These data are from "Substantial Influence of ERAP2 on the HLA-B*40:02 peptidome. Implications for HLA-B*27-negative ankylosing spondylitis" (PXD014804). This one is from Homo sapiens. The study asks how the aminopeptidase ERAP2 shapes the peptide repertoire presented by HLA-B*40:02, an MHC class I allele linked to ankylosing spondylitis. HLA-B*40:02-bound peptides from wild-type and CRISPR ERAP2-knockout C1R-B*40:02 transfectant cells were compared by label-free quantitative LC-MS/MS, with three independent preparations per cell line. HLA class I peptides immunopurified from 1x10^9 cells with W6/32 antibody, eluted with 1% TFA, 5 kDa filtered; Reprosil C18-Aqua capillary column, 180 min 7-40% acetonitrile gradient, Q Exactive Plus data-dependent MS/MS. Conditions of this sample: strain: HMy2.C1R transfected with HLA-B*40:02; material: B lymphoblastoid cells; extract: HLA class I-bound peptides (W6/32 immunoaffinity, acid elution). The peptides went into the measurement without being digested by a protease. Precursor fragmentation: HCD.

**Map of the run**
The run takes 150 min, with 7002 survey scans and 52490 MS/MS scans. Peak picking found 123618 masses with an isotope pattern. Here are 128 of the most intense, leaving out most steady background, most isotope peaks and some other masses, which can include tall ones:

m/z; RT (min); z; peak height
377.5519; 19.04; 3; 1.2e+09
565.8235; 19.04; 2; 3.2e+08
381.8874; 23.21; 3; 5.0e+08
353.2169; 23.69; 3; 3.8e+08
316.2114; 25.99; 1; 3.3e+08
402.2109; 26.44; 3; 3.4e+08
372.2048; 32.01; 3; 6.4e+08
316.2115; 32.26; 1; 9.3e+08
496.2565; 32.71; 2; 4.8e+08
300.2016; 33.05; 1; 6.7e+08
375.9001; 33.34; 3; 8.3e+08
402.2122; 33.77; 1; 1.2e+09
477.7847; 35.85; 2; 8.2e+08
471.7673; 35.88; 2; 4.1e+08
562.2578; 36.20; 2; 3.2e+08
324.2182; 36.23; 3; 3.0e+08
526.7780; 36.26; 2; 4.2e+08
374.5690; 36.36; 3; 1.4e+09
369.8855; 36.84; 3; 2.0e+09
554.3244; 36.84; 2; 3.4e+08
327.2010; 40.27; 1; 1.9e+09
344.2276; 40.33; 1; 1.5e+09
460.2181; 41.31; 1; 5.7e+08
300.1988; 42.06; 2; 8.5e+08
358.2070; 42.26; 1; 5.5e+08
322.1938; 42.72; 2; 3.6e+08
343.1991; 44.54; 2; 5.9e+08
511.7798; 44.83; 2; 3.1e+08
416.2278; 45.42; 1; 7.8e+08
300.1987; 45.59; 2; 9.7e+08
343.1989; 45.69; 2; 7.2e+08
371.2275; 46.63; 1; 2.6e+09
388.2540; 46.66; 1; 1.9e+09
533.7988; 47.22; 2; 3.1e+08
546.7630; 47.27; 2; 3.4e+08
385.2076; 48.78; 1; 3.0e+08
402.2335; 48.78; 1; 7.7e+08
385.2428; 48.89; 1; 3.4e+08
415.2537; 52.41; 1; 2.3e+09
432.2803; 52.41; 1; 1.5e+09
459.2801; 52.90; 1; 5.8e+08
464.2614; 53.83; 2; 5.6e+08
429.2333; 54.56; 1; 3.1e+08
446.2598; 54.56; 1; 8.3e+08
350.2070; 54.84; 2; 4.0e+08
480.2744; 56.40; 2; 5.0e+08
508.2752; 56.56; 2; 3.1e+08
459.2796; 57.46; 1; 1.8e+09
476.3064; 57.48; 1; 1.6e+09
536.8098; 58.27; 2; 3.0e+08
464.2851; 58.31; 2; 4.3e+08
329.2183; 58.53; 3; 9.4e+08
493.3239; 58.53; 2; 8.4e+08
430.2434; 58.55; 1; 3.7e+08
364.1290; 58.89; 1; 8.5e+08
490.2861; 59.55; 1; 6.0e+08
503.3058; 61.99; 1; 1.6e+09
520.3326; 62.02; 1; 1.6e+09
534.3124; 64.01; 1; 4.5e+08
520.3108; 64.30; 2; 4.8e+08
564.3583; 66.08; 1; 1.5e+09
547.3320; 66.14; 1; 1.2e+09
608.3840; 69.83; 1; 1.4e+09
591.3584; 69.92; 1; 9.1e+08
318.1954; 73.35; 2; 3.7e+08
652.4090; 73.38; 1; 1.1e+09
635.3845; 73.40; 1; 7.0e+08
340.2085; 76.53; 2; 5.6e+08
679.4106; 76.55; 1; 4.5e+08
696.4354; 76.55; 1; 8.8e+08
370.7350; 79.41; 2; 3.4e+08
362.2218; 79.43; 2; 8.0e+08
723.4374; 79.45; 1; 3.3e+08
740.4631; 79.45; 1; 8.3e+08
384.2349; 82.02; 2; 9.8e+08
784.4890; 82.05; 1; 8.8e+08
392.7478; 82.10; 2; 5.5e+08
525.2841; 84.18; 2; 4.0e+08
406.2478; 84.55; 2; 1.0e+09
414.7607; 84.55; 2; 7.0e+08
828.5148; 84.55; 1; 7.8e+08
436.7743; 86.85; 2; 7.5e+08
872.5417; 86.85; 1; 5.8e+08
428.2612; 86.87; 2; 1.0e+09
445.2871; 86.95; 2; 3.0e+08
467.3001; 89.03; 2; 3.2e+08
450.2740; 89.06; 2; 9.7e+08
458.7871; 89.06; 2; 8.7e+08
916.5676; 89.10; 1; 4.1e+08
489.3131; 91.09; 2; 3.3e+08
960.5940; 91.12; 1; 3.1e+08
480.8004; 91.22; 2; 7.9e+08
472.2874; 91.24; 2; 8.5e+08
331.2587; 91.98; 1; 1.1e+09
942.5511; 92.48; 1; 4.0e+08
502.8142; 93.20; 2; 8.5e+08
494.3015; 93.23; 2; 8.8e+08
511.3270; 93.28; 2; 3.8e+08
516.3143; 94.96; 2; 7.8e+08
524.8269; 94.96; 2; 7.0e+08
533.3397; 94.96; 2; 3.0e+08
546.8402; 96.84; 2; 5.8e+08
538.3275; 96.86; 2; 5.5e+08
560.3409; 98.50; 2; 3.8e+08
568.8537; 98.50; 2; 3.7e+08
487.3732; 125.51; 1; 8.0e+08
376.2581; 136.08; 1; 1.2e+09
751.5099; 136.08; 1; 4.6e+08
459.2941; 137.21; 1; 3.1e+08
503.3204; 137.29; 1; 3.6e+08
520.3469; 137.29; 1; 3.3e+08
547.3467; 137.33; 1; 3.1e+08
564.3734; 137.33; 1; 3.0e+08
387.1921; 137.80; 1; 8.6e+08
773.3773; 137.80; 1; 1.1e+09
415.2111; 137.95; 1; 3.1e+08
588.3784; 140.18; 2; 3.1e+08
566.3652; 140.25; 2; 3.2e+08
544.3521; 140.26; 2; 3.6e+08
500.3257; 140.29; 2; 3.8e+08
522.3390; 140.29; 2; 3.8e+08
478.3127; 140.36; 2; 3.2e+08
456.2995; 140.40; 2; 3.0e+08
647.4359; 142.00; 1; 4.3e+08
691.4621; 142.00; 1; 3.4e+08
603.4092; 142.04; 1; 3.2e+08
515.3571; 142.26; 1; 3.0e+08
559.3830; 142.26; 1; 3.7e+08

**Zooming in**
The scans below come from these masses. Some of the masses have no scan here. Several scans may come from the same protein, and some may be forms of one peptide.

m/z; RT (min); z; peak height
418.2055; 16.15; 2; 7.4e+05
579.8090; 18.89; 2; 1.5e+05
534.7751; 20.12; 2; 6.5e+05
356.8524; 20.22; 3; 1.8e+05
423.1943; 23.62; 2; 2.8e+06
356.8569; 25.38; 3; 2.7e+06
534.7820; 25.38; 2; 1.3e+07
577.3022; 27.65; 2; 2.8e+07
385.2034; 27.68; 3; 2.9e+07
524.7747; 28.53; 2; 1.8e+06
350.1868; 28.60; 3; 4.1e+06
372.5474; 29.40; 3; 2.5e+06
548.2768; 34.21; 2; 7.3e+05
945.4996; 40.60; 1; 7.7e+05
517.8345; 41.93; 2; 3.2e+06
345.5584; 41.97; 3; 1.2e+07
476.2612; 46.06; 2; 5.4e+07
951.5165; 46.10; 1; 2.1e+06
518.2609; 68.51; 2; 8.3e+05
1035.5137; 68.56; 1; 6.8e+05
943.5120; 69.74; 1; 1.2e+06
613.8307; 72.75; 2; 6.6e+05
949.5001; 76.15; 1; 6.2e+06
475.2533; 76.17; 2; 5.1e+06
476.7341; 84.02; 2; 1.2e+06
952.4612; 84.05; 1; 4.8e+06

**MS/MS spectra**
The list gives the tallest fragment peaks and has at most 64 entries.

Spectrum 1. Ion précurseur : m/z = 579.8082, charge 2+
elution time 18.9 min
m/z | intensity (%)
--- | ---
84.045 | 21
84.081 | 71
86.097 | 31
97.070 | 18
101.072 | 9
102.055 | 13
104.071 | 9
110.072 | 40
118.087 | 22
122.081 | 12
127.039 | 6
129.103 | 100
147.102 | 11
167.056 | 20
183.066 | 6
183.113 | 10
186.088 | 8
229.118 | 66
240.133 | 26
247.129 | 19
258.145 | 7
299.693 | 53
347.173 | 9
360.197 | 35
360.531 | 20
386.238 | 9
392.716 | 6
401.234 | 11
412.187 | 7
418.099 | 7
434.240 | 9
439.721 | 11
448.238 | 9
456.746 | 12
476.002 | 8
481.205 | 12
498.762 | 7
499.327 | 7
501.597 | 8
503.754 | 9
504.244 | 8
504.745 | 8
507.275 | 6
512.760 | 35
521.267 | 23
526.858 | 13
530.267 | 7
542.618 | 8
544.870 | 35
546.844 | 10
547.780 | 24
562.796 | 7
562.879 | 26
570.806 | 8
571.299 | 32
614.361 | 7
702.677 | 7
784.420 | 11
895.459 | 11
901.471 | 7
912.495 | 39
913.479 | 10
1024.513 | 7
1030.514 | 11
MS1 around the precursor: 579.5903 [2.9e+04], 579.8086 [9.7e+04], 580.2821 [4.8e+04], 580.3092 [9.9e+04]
What each peak is: 84.08 is immonium K-NH3; 229.12 is y2-H2O; 912.50 is b8; 512.76 is b9-NH3++; 571.30 is precursor-NH3++; 86.10 is immonium L/I; 240.13 is b2-H2O; 521.27 is b9++; 118.09 is y1; 84.05 is immonium E-H2O; 247.13 is y2; 102.06 is immonium E; 456.75 is b8++; 1030.51 is y9; 895.46 is b8-NH3; 784.42 is b7; 386.24 is b3; 101.07 is immonium Q; 448.24 is b8-NH3++; 570.81 is precursor-H2O++; 258.15 is b2; 901.47 is y8; 1024.51 is b9-NH3; 499.33 is b4; 392.72 is b7++
Match: KEKINNGQEV
How sure: 99%

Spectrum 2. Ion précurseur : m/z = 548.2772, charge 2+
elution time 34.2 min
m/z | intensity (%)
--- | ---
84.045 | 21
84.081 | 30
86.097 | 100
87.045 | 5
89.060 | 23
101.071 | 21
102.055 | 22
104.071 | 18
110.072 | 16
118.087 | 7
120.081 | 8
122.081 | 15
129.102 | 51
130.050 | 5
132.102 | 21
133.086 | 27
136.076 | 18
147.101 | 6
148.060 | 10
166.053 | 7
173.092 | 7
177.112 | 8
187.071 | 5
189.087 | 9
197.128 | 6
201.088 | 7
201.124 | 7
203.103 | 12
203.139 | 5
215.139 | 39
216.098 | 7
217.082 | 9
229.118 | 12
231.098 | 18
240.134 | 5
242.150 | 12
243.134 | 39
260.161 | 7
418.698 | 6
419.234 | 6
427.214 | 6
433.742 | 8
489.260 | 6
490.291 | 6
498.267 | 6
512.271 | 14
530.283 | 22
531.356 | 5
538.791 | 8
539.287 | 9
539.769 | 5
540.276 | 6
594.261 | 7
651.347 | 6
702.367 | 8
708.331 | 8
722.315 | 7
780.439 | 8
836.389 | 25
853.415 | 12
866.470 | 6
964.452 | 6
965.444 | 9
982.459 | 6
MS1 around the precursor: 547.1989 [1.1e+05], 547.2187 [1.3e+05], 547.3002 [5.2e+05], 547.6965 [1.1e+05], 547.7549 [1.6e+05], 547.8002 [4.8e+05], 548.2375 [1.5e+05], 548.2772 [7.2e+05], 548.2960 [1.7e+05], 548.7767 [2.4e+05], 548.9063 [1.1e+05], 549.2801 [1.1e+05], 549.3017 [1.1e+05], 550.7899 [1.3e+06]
What each peak is: 86.10 is immonium L/I; 215.14 is a2; 243.13 is b2; 836.39 is b7; 102.06 is immonium E; 132.10 is y1; 101.07 is immonium Q; 84.05 is immonium E-H2O; 110.07 is immonium H; 242.15 is y2-H2O; 853.42 is y7; 708.33 is b6; 260.16 is y2; 418.70 is b7++; 427.21 is y7++; 964.45 is b8; 982.46 is y8
Match: LEEQHAQQL
How sure: 98%

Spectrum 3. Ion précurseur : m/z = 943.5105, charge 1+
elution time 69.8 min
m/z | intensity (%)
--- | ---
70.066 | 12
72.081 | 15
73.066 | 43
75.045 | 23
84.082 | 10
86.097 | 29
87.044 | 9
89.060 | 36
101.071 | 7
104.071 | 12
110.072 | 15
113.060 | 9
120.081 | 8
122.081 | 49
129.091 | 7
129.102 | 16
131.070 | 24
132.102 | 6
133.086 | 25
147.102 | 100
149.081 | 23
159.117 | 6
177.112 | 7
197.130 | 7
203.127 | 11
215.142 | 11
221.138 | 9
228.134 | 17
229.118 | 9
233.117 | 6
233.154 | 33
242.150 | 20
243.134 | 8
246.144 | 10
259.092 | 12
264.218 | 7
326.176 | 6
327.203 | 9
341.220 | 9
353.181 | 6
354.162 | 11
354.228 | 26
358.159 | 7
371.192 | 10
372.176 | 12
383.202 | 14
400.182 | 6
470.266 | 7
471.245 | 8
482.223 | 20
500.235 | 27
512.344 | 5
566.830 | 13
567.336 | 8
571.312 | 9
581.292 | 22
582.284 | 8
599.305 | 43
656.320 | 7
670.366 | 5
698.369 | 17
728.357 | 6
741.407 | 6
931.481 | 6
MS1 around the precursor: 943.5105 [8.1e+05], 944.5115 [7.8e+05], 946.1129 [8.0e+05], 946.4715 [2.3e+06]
What each peak is: 599.31 is b5; 86.10 is immonium L/I; 500.24 is b4; 581.29 is b5-H2O; 482.22 is b4-H2O; 228.13 is y2-H2O; 698.37 is b6; 72.08 is immonium V; 259.09 is b2; 372.18 is b3; 371.19 is internal ELQ; 246.14 is y2; 341.22 is internal LQV; 327.20 is y3-H2O; 582.28 is b5-NH3; 101.07 is immonium Q; 353.18 is internal ELQ-H2O
Match: EELQVVQV
How sure: 98%

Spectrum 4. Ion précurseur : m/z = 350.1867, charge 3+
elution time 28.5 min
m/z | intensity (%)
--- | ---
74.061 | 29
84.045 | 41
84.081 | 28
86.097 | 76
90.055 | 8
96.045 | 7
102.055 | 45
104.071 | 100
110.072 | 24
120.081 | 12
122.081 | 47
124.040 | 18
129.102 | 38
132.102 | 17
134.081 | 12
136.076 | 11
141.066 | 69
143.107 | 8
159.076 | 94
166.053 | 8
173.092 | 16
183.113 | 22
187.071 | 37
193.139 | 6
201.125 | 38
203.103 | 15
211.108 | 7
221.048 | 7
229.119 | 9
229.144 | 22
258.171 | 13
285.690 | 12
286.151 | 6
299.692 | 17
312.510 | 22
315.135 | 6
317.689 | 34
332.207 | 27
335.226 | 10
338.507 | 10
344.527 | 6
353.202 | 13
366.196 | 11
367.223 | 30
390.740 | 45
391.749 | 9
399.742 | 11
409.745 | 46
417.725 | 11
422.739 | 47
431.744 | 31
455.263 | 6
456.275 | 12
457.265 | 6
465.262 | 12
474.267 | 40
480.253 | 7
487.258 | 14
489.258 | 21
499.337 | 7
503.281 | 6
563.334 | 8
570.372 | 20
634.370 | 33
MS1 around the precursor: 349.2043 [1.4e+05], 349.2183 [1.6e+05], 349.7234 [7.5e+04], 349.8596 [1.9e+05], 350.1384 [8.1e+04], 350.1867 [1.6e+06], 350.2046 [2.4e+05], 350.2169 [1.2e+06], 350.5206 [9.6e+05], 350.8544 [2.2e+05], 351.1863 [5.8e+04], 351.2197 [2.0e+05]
What each peak is: 159.08 is a2; 86.10 is immonium L/I; 422.74 is y7-H2O++; 102.06 is immonium E; 84.05 is immonium E-H2O; 187.07 is b2; 317.69 is y5++; 634.37 is y5; 431.74 is y7++; 367.22 is y6++; 84.08 is immonium K-NH3; 570.37 is y5-CH4SO; 132.10 is y1; 487.26 is y8-H2O++; 285.69 is y5-CH4SO++; 335.23 is y6-CH4SO++; 563.33 is y4; 499.34 is y4-CH4SO
Match: GEEVAM[Oxidation]RKL
How sure: 99%

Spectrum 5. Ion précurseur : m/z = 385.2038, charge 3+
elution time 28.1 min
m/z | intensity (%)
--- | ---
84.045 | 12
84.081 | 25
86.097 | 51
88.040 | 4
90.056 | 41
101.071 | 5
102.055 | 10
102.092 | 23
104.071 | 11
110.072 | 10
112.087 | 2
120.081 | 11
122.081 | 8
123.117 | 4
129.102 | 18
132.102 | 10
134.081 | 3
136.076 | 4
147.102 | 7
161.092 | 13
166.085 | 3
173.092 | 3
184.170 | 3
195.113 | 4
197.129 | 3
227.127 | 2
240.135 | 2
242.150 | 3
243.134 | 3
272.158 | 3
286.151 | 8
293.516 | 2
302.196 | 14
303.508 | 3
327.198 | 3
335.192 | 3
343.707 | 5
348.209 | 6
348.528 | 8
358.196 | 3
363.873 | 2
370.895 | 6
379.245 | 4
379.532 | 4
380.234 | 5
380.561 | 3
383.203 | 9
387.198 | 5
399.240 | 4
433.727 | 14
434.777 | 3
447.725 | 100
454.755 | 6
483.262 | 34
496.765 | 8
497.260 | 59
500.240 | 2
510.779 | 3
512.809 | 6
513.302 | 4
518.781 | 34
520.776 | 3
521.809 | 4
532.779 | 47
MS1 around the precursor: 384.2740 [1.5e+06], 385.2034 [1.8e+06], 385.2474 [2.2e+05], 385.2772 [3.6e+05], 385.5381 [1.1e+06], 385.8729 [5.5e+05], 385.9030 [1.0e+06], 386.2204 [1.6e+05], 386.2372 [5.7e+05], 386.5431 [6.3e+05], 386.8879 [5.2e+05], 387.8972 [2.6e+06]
What each peak is: 447.73 is b7++; 497.26 is b8++; 532.78 is b9++; 90.06 is y1; 161.09 is y2; 84.05 is immonium E-H2O; 102.06 is immonium E; 383.20 is b6++; 286.15 is b2; 379.53 is precursor-NH3+++; 242.15 is y3-H2O; 500.24 is y5-H2O; 112.09 is immonium R-NH3
Match: RERPPEEVAA
How sure: 99%

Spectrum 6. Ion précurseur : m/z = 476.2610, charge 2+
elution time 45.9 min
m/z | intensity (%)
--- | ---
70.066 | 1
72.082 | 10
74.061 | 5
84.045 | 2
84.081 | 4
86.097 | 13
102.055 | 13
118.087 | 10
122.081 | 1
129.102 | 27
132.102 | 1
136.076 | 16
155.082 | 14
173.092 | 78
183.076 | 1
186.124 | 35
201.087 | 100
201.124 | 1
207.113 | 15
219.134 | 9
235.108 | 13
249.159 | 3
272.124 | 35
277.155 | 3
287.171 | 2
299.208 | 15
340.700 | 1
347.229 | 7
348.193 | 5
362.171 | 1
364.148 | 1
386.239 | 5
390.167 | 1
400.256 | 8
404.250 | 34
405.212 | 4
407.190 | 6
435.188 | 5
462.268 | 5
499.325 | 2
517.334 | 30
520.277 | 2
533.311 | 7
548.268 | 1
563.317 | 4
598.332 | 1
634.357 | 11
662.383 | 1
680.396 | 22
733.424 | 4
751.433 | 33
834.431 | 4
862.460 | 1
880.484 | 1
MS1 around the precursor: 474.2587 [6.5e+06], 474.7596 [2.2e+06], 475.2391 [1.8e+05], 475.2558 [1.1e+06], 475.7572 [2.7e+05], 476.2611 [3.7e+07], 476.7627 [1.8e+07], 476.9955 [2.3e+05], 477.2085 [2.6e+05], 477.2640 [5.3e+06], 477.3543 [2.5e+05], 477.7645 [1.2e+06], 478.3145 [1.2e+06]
What each peak is: 201.09 is b2; 173.09 is a2; 186.12 is internal GK; 272.12 is b3; 404.25 is y4; 751.43 is y7; 517.33 is y5; 680.40 is y6; 136.08 is immonium Y; 299.21 is internal LGK; 207.11 is internal AY-CO; 235.11 is internal AY; 86.10 is immonium L/I; 102.06 is immonium E; 72.08 is immonium V; 118.09 is y1; 219.13 is y2; 400.26 is internal LGKT; 347.23 is y3; 407.19 is a4; 435.19 is b4; 386.24 is y4-H2O; 348.19 is internal AYL; 462.27 is internal YLGK; 74.06 is immonium T; 405.21 is internal AYLG; 733.42 is y7-H2O; 84.08 is immonium K-NH3; 834.43 is b8; 249.16 is internal YL-CO; 277.16 is internal YL; 84.05 is immonium E-H2O; 287.17 is internal GKT; 499.33 is y5-H2O; 520.28 is a5; 862.46 is y8-H2O; 548.27 is b5; 340.70 is y6++; 880.48 is y8; 662.38 is y6-H2O; 201.12 is y2-H2O; 183.08 is b2-H2O; 364.15 is internal EAY
Match: AEAYLGKTV
How sure: 99%

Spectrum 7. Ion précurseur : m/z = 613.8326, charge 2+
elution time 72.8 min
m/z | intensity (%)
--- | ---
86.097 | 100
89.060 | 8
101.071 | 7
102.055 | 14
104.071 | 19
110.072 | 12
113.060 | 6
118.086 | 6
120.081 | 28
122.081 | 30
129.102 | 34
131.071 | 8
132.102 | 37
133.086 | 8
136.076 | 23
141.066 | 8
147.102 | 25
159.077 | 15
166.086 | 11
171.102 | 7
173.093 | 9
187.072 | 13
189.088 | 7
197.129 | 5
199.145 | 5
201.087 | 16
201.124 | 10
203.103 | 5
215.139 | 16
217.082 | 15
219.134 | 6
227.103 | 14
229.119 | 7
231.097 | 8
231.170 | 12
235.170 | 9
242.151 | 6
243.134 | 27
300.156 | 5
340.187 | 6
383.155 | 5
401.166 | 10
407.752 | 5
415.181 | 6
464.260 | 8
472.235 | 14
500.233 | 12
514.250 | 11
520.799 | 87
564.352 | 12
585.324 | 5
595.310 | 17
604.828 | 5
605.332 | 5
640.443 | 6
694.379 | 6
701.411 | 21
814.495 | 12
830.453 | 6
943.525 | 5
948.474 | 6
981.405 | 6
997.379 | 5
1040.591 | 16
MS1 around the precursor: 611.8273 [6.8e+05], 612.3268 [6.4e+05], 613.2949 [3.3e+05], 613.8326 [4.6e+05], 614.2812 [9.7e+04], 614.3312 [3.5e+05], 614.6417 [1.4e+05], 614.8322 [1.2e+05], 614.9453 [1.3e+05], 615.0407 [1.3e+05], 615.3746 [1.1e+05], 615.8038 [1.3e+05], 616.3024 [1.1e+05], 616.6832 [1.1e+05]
What each peak is: 86.10 is immonium L/I; 520.80 is y8++; 132.10 is y1; 243.13 is internal EL; 136.08 is immonium Y; 701.41 is y5; 1040.59 is y8; 215.14 is internal EL-CO; 159.08 is a2; 102.06 is immonium E; 227.10 is internal EP; 187.07 is b2; 110.07 is immonium H; 564.35 is y4; 814.50 is y6; 340.19 is internal PEL; 605.33 is precursor-H2O++ isotope; 604.83 is precursor-H2O++; 585.32 is y9++; 407.75 is y6++
Match: GEPELHYLRL
How sure: 98%

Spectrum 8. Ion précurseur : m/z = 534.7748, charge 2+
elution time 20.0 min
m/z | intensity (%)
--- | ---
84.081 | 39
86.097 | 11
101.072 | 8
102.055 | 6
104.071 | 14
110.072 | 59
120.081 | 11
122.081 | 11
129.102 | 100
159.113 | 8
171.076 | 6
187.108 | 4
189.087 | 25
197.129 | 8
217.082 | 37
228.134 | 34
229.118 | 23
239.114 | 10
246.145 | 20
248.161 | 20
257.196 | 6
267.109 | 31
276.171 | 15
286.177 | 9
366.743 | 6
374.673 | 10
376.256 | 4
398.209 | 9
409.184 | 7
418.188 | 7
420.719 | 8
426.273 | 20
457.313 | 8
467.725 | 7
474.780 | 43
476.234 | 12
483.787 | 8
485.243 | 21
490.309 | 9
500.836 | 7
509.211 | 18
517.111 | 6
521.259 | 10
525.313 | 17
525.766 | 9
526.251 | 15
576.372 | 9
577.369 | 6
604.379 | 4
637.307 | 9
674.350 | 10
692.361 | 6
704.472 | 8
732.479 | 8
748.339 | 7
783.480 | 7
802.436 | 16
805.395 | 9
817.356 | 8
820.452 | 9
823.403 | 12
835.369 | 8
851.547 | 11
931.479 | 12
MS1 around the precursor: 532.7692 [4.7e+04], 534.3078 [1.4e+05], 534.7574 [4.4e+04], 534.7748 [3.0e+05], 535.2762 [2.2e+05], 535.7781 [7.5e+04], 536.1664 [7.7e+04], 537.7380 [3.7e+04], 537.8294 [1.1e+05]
What each peak is: 110.07 is immonium H; 84.08 is immonium K-NH3; 228.13 is y2-H2O; 267.11 is b2; 229.12 is y2-NH3; 246.15 is y2; 509.21 is b4; 802.44 is y7; 476.23 is b8++; 823.40 is b7; 931.48 is y8; 239.11 is a2; 805.40 is b7-H2O; 525.77 is precursor-H2O++; 637.31 is b5; 101.07 is immonium Q; 467.73 is b8-NH3++; 102.06 is immonium E
Match: HENQKSVQV
How sure: 99%

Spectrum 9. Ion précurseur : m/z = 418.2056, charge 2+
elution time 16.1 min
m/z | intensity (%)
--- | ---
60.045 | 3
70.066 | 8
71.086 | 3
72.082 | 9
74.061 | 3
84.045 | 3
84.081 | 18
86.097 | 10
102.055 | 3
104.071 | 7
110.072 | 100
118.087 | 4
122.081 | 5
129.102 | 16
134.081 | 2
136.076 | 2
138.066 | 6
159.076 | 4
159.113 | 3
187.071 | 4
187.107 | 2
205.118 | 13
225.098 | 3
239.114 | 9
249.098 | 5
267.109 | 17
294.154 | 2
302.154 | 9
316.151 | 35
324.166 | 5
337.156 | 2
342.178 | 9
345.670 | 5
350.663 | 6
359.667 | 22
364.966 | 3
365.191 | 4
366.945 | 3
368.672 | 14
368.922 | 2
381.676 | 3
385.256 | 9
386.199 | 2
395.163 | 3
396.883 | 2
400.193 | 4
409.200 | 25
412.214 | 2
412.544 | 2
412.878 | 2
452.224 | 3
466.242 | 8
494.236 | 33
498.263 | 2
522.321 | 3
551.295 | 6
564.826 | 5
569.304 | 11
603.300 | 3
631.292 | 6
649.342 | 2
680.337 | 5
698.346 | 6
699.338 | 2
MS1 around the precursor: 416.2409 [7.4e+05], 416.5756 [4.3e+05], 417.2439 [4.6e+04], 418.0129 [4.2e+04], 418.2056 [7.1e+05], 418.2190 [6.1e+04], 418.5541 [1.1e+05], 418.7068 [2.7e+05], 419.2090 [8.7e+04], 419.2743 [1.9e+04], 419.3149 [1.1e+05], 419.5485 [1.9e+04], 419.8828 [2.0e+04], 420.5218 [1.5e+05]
What each peak is: 110.07 is immonium H; 316.15 is b6++; 494.24 is b5; 409.20 is precursor-H2O++; 359.67 is b7++; 267.11 is b2; 205.12 is y2; 569.30 is y6; 239.11 is a2; 342.18 is y3; 72.08 is immonium V; 466.24 is a5; 698.35 is y7; 350.66 is b7-H2O++; 551.30 is y6-H2O; 631.29 is b6; 324.17 is y3-H2O; 680.34 is y7-H2O; 249.10 is b2-H2O; 118.09 is y1; 365.19 is internal AGVH; 60.05 is immonium S; 225.10 is internal HS; 102.06 is immonium E; 84.05 is immonium E-H2O; 395.16 is b4; 603.30 is a6; 187.11 is y2-H2O; 498.26 is y5; 294.15 is internal GVH
Match: HEAGVHSV
How sure: 99%

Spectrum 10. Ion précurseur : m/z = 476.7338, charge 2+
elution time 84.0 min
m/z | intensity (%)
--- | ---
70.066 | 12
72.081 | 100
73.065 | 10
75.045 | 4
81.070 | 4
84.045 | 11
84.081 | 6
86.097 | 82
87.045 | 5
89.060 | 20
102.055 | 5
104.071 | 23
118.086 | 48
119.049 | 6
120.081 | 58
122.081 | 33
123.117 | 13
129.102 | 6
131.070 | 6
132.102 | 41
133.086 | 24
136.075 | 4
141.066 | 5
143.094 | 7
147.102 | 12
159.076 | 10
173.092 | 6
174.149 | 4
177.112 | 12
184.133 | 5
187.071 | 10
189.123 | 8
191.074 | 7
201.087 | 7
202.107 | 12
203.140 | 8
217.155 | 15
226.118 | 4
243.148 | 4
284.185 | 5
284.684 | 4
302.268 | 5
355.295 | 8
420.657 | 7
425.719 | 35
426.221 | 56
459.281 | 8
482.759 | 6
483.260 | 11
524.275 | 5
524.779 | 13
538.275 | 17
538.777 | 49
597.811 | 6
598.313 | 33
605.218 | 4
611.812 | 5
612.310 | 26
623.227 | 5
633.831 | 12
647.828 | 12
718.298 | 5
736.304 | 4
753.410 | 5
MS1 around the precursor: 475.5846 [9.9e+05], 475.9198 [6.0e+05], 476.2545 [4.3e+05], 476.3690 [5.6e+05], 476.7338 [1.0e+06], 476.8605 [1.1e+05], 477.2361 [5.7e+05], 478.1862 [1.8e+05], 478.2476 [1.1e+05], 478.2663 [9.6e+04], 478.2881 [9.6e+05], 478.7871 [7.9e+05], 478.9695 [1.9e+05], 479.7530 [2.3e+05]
What each peak is: 72.08 is immonium V; 86.10 is immonium L/I; 120.08 is immonium F; 118.09 is y1; 217.16 is y2; 84.05 is immonium E-H2O; 187.07 is b2; 159.08 is a2; 623.23 is b6; 102.06 is immonium E; 718.30 is b7-H2O; 605.22 is b6-H2O
Match: GEDSSFLVV
How sure: 95%

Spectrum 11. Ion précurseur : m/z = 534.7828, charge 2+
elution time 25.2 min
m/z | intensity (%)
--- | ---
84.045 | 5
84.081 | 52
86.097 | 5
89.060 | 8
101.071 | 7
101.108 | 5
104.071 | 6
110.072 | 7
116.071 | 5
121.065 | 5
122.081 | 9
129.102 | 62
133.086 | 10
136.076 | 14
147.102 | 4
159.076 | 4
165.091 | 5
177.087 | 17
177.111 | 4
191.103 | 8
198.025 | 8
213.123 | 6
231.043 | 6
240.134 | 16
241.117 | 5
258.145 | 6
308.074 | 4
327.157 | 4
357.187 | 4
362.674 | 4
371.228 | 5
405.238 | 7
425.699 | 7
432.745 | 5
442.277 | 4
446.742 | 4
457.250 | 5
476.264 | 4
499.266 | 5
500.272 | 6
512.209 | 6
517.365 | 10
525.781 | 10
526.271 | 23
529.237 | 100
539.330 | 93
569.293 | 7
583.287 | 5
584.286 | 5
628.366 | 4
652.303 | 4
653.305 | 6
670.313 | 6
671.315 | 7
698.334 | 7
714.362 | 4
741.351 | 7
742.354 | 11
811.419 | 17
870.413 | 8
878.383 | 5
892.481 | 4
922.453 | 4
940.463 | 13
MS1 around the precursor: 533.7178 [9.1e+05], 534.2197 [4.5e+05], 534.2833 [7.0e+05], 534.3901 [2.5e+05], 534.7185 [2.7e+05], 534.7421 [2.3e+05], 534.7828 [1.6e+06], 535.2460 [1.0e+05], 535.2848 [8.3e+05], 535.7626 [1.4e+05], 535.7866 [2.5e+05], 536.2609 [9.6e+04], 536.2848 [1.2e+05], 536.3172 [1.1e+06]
What each peak is: 84.08 is immonium K-NH3; 526.27 is precursor-NH3++; 177.09 is y2; 811.42 is y7; 240.13 is b2-H2O; 136.08 is immonium Y; 940.46 is y8; 525.78 is precursor-H2O++; 698.33 is y6; 569.29 is y5; 258.15 is b2; 500.27 is b4; 86.10 is immonium L/I; 101.11 is a1; 84.05 is immonium E-H2O; 371.23 is b3; 241.12 is b2-NH3; 922.45 is y8-H2O; 159.08 is y2-H2O; 628.37 is b5; 892.48 is b7; 446.74 is b7++
Match: KELEKTYSA
How sure: 99%

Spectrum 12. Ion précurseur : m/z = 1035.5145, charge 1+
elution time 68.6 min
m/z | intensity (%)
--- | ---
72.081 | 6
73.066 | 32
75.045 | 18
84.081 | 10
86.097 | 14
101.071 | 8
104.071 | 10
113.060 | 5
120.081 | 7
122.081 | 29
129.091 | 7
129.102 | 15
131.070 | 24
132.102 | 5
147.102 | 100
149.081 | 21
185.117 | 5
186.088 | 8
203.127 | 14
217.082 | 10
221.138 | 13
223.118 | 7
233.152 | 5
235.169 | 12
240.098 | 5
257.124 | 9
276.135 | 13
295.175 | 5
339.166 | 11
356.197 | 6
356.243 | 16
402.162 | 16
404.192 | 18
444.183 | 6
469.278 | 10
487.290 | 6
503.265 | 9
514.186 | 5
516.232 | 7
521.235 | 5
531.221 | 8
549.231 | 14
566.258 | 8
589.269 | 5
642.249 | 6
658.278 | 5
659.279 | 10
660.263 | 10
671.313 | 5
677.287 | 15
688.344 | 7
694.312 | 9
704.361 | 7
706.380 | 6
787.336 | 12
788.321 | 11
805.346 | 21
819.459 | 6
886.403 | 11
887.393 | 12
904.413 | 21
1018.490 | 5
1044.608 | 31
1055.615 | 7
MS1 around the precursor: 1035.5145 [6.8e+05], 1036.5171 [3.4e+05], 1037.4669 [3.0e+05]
What each peak is: 805.35 is b7; 904.41 is b8; 404.19 is internal QFQ; 402.16 is b4; 677.29 is b6; 549.23 is b5; 86.10 is immonium L/I; 887.39 is b8-NH3; 787.34 is b7-H2O; 886.40 is b8-H2O; 788.32 is b7-NH3; 659.28 is b6-H2O; 469.28 is y4-H2O; 660.26 is b6-NH3; 217.08 is b2; 503.27 is internal FQQV; 101.07 is immonium Q; 531.22 is b5-H2O; 120.08 is immonium F; 487.29 is y4; 72.08 is immonium V; 132.10 is y1; 1018.49 is precursor-NH3; 521.24 is a5
Match: SEGQFQQVL
How sure: 99%

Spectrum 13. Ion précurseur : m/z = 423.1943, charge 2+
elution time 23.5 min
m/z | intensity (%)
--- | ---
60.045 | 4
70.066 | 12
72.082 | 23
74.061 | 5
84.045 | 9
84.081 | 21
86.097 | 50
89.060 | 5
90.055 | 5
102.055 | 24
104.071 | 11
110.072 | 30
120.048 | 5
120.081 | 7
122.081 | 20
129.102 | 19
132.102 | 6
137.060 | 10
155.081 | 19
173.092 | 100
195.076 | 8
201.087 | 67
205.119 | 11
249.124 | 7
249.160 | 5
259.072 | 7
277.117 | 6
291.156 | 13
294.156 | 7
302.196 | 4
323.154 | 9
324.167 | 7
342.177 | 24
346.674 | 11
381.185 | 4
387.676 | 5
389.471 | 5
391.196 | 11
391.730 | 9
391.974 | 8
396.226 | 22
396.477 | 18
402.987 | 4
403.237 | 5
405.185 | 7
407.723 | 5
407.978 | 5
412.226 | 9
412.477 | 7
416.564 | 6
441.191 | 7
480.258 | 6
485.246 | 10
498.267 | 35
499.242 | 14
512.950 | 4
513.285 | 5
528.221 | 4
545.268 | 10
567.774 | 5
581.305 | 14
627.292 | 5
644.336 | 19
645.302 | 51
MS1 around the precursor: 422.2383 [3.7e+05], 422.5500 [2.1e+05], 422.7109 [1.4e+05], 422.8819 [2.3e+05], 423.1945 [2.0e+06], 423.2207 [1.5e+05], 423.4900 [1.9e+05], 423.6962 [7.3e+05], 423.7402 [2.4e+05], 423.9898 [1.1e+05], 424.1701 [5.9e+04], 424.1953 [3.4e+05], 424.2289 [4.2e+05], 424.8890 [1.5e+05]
What each peak is: 173.09 is a2; 201.09 is b2; 645.30 is y6; 498.27 is y5; 110.07 is immonium H; 102.06 is immonium E; 342.18 is y3; 72.08 is immonium V; 581.31 is y6-CH4SO; 291.16 is y6-CH4SO++; 391.20 is precursor-CH4SO++; 205.12 is y2; 323.15 is y6++; 84.05 is immonium E-H2O; 294.16 is internal GVH; 441.19 is internal M[Oxidation]GVH; 324.17 is y3-H2O; 480.26 is y5-H2O; 387.68 is y7++; 627.29 is y6-H2O; 381.19 is internal GVHS; 60.05 is immonium S
Match: AEM[Oxidation]GVHSV
How sure: 99%

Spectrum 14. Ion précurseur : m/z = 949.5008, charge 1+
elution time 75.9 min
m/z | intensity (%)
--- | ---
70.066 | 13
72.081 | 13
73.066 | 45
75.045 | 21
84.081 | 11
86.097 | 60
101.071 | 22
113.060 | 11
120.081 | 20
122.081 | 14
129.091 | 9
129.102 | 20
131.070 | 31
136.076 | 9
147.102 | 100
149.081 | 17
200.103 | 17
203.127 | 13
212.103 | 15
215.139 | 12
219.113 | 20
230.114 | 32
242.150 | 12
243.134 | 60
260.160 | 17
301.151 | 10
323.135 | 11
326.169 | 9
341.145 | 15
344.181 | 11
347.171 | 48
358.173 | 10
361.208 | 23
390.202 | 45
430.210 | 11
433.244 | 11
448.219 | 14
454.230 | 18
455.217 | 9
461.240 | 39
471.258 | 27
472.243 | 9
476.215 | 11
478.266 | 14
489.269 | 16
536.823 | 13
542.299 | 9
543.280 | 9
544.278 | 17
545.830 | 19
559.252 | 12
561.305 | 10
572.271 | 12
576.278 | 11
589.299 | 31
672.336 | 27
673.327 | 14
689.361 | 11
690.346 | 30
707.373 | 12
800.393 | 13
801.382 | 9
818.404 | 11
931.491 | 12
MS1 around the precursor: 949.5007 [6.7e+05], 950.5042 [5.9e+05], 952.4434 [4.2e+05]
What each peak is: 243.13 is b2; 86.10 is immonium L/I; 347.17 is internal FAQ; 390.20 is b3; 461.24 is b4; 230.11 is internal QT; 589.30 is b5; 690.35 is b6; 471.26 is y4-H2O; 672.34 is b6-H2O; 361.21 is y3; 101.07 is immonium Q; 120.08 is immonium F; 219.11 is internal FA; 200.10 is internal AQ; 260.16 is y2; 489.27 is y4; 212.10 is internal QT-H2O; 448.22 is internal FAQT; 800.39 is b7-H2O; 707.37 is y6; 931.49 is precursor-H2O; 242.15 is y2-H2O; 215.14 is a2; 572.27 is b5-NH3; 476.22 is internal EFAQ; 818.40 is b7; 689.36 is y6-H2O; 433.24 is a4; 358.17 is internal QTQ; 561.31 is a5; 301.15 is internal AQT; 472.24 is y4-NH3; 543.28 is y5-NH3; 542.30 is y5-H2O; 801.38 is b7-NH3
Match: LEFAQTQL
How sure: 99%

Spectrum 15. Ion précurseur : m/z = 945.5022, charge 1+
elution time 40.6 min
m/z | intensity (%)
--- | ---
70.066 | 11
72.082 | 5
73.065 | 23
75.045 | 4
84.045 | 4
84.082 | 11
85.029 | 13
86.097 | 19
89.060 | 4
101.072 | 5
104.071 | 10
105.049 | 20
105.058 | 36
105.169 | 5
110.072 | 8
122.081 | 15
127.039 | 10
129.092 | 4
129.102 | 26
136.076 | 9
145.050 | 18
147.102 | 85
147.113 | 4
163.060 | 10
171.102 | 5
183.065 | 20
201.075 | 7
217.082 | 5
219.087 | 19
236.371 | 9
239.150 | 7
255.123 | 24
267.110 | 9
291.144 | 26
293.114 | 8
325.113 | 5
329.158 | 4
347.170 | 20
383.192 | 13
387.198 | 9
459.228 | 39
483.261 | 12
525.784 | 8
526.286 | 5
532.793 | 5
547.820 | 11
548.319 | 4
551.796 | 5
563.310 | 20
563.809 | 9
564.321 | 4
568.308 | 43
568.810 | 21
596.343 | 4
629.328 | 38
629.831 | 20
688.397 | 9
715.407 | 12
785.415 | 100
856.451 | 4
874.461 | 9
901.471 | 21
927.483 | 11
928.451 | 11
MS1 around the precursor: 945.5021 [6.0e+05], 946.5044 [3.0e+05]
What each peak is: 785.42 is b7; 86.10 is immonium L/I; 483.26 is b4-NH3; 715.41 is y7; 927.48 is precursor-H2O; 387.20 is b3; 856.45 is b8; 596.34 is b5-NH3; 84.05 is immonium E-H2O
Match: TERLIGDAA
How sure: 98%

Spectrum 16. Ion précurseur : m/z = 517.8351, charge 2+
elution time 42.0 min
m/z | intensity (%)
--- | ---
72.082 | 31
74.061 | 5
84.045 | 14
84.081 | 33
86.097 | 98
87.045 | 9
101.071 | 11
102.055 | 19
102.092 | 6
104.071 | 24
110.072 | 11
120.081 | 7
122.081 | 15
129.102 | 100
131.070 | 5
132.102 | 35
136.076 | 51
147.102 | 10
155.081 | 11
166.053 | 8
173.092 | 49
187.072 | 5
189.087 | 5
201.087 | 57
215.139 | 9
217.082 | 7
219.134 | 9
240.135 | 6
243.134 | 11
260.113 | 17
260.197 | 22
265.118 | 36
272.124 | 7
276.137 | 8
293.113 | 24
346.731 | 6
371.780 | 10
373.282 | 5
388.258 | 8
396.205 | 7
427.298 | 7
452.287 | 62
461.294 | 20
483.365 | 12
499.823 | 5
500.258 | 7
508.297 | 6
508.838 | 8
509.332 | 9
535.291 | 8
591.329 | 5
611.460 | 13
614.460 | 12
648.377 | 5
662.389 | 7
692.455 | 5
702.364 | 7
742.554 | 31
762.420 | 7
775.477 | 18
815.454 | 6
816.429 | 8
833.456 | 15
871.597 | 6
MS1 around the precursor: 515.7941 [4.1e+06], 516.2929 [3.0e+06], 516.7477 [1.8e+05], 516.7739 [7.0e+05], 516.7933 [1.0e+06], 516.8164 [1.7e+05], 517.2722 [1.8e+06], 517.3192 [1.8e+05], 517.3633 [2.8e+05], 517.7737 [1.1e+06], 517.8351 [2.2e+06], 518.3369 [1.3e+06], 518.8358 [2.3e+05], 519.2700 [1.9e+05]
What each peak is: 86.10 is immonium L/I; 452.29 is b7++; 136.08 is immonium Y; 265.12 is a2; 132.10 is y1; 84.08 is immonium K-NH3; 742.55 is y6; 293.11 is b2; 260.20 is y2; 102.06 is immonium E; 775.48 is b6; 84.05 is immonium E-H2O; 483.37 is internal KKLL; 614.46 is y5; 371.78 is y6++; 662.39 is b5; 427.30 is y7-H2O++; 871.60 is y7; 373.28 is y3
Match: YEKKLLKL
How sure: 99%

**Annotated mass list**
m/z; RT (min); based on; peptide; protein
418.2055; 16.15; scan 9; HEAGVHSV; NUP88
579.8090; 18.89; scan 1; KEKINNGQEV; THUMPD3
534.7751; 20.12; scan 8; HENQKSVQV; THUMPD3
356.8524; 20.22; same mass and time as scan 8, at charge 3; HENQKSVQV; THUMPD3
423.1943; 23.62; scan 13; AEM[Oxidation]GVHSV; UCKL1
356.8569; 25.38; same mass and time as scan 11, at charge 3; KELEKTYSA; LMNA
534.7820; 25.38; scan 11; KELEKTYSA; LMNA
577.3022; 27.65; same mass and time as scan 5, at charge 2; RERPPEEVAA; IMMT
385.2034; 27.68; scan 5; RERPPEEVAA; IMMT
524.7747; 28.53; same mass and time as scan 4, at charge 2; GEEVAM[Oxidation]RKL; LMNA
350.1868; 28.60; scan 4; GEEVAM[Oxidation]RKL; LMNA
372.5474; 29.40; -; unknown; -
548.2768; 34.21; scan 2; LEEQHAQQL; CCP110
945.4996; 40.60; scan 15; TERLIGDAA; HSPA8 (or a close relative)
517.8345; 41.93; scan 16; YEKKLLKL; TMPO
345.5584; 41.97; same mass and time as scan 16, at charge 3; YEKKLLKL; TMPO
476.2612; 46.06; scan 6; AEAYLGKTV; HSPA8
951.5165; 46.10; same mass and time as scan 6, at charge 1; AEAYLGKTV; HSPA8
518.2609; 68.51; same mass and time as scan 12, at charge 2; SEGQFQQVL; AGO2
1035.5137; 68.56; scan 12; SEGQFQQVL; AGO2
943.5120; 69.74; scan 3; EELQVVQV; TIMELESS
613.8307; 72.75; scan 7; GEPELHYLRL; UCKL1
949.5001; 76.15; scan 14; LEFAQTQL; GID8
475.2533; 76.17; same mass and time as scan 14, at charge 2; LEFAQTQL; GID8
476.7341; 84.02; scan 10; GEDSSFLVV; NUP88
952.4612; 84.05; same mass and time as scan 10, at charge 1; GEDSSFLVV; NUP88

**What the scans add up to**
- Scans 1 and 8: 2 peptides of tRNA (guanine(6)-N(2))-methyltransferase THUMP3 (THUMPD3, Q9BV44). These scans cover residues 17-25 and 155-164 of its 507 residues.
- Scans 4 and 11: 2 peptides of Prelamin-A/C (LMNA, P02545). These scans cover residues 261-269 and 535-543 of its 664 residues.
- Scans 6 and 15: 2 peptides of Heat shock cognate 71 kDa protein (HSPA8, P11142). These scans cover residues 47-55 and 131-139 of its 646 residues. 1 of the peptides could also come from a close relative.
- Scans 7 and 13: 2 peptides of Uridine-cytidine kinase-like 1 (UCKL1, Q9NWZ5). These scans cover residues 431-440 and 487-494 of its 548 residues.
- Scans 9 and 10: 2 peptides of Nuclear pore complex protein Nup88 (NUP88, Q99567). These scans cover residues 73-81 and 409-416 of its 741 residues.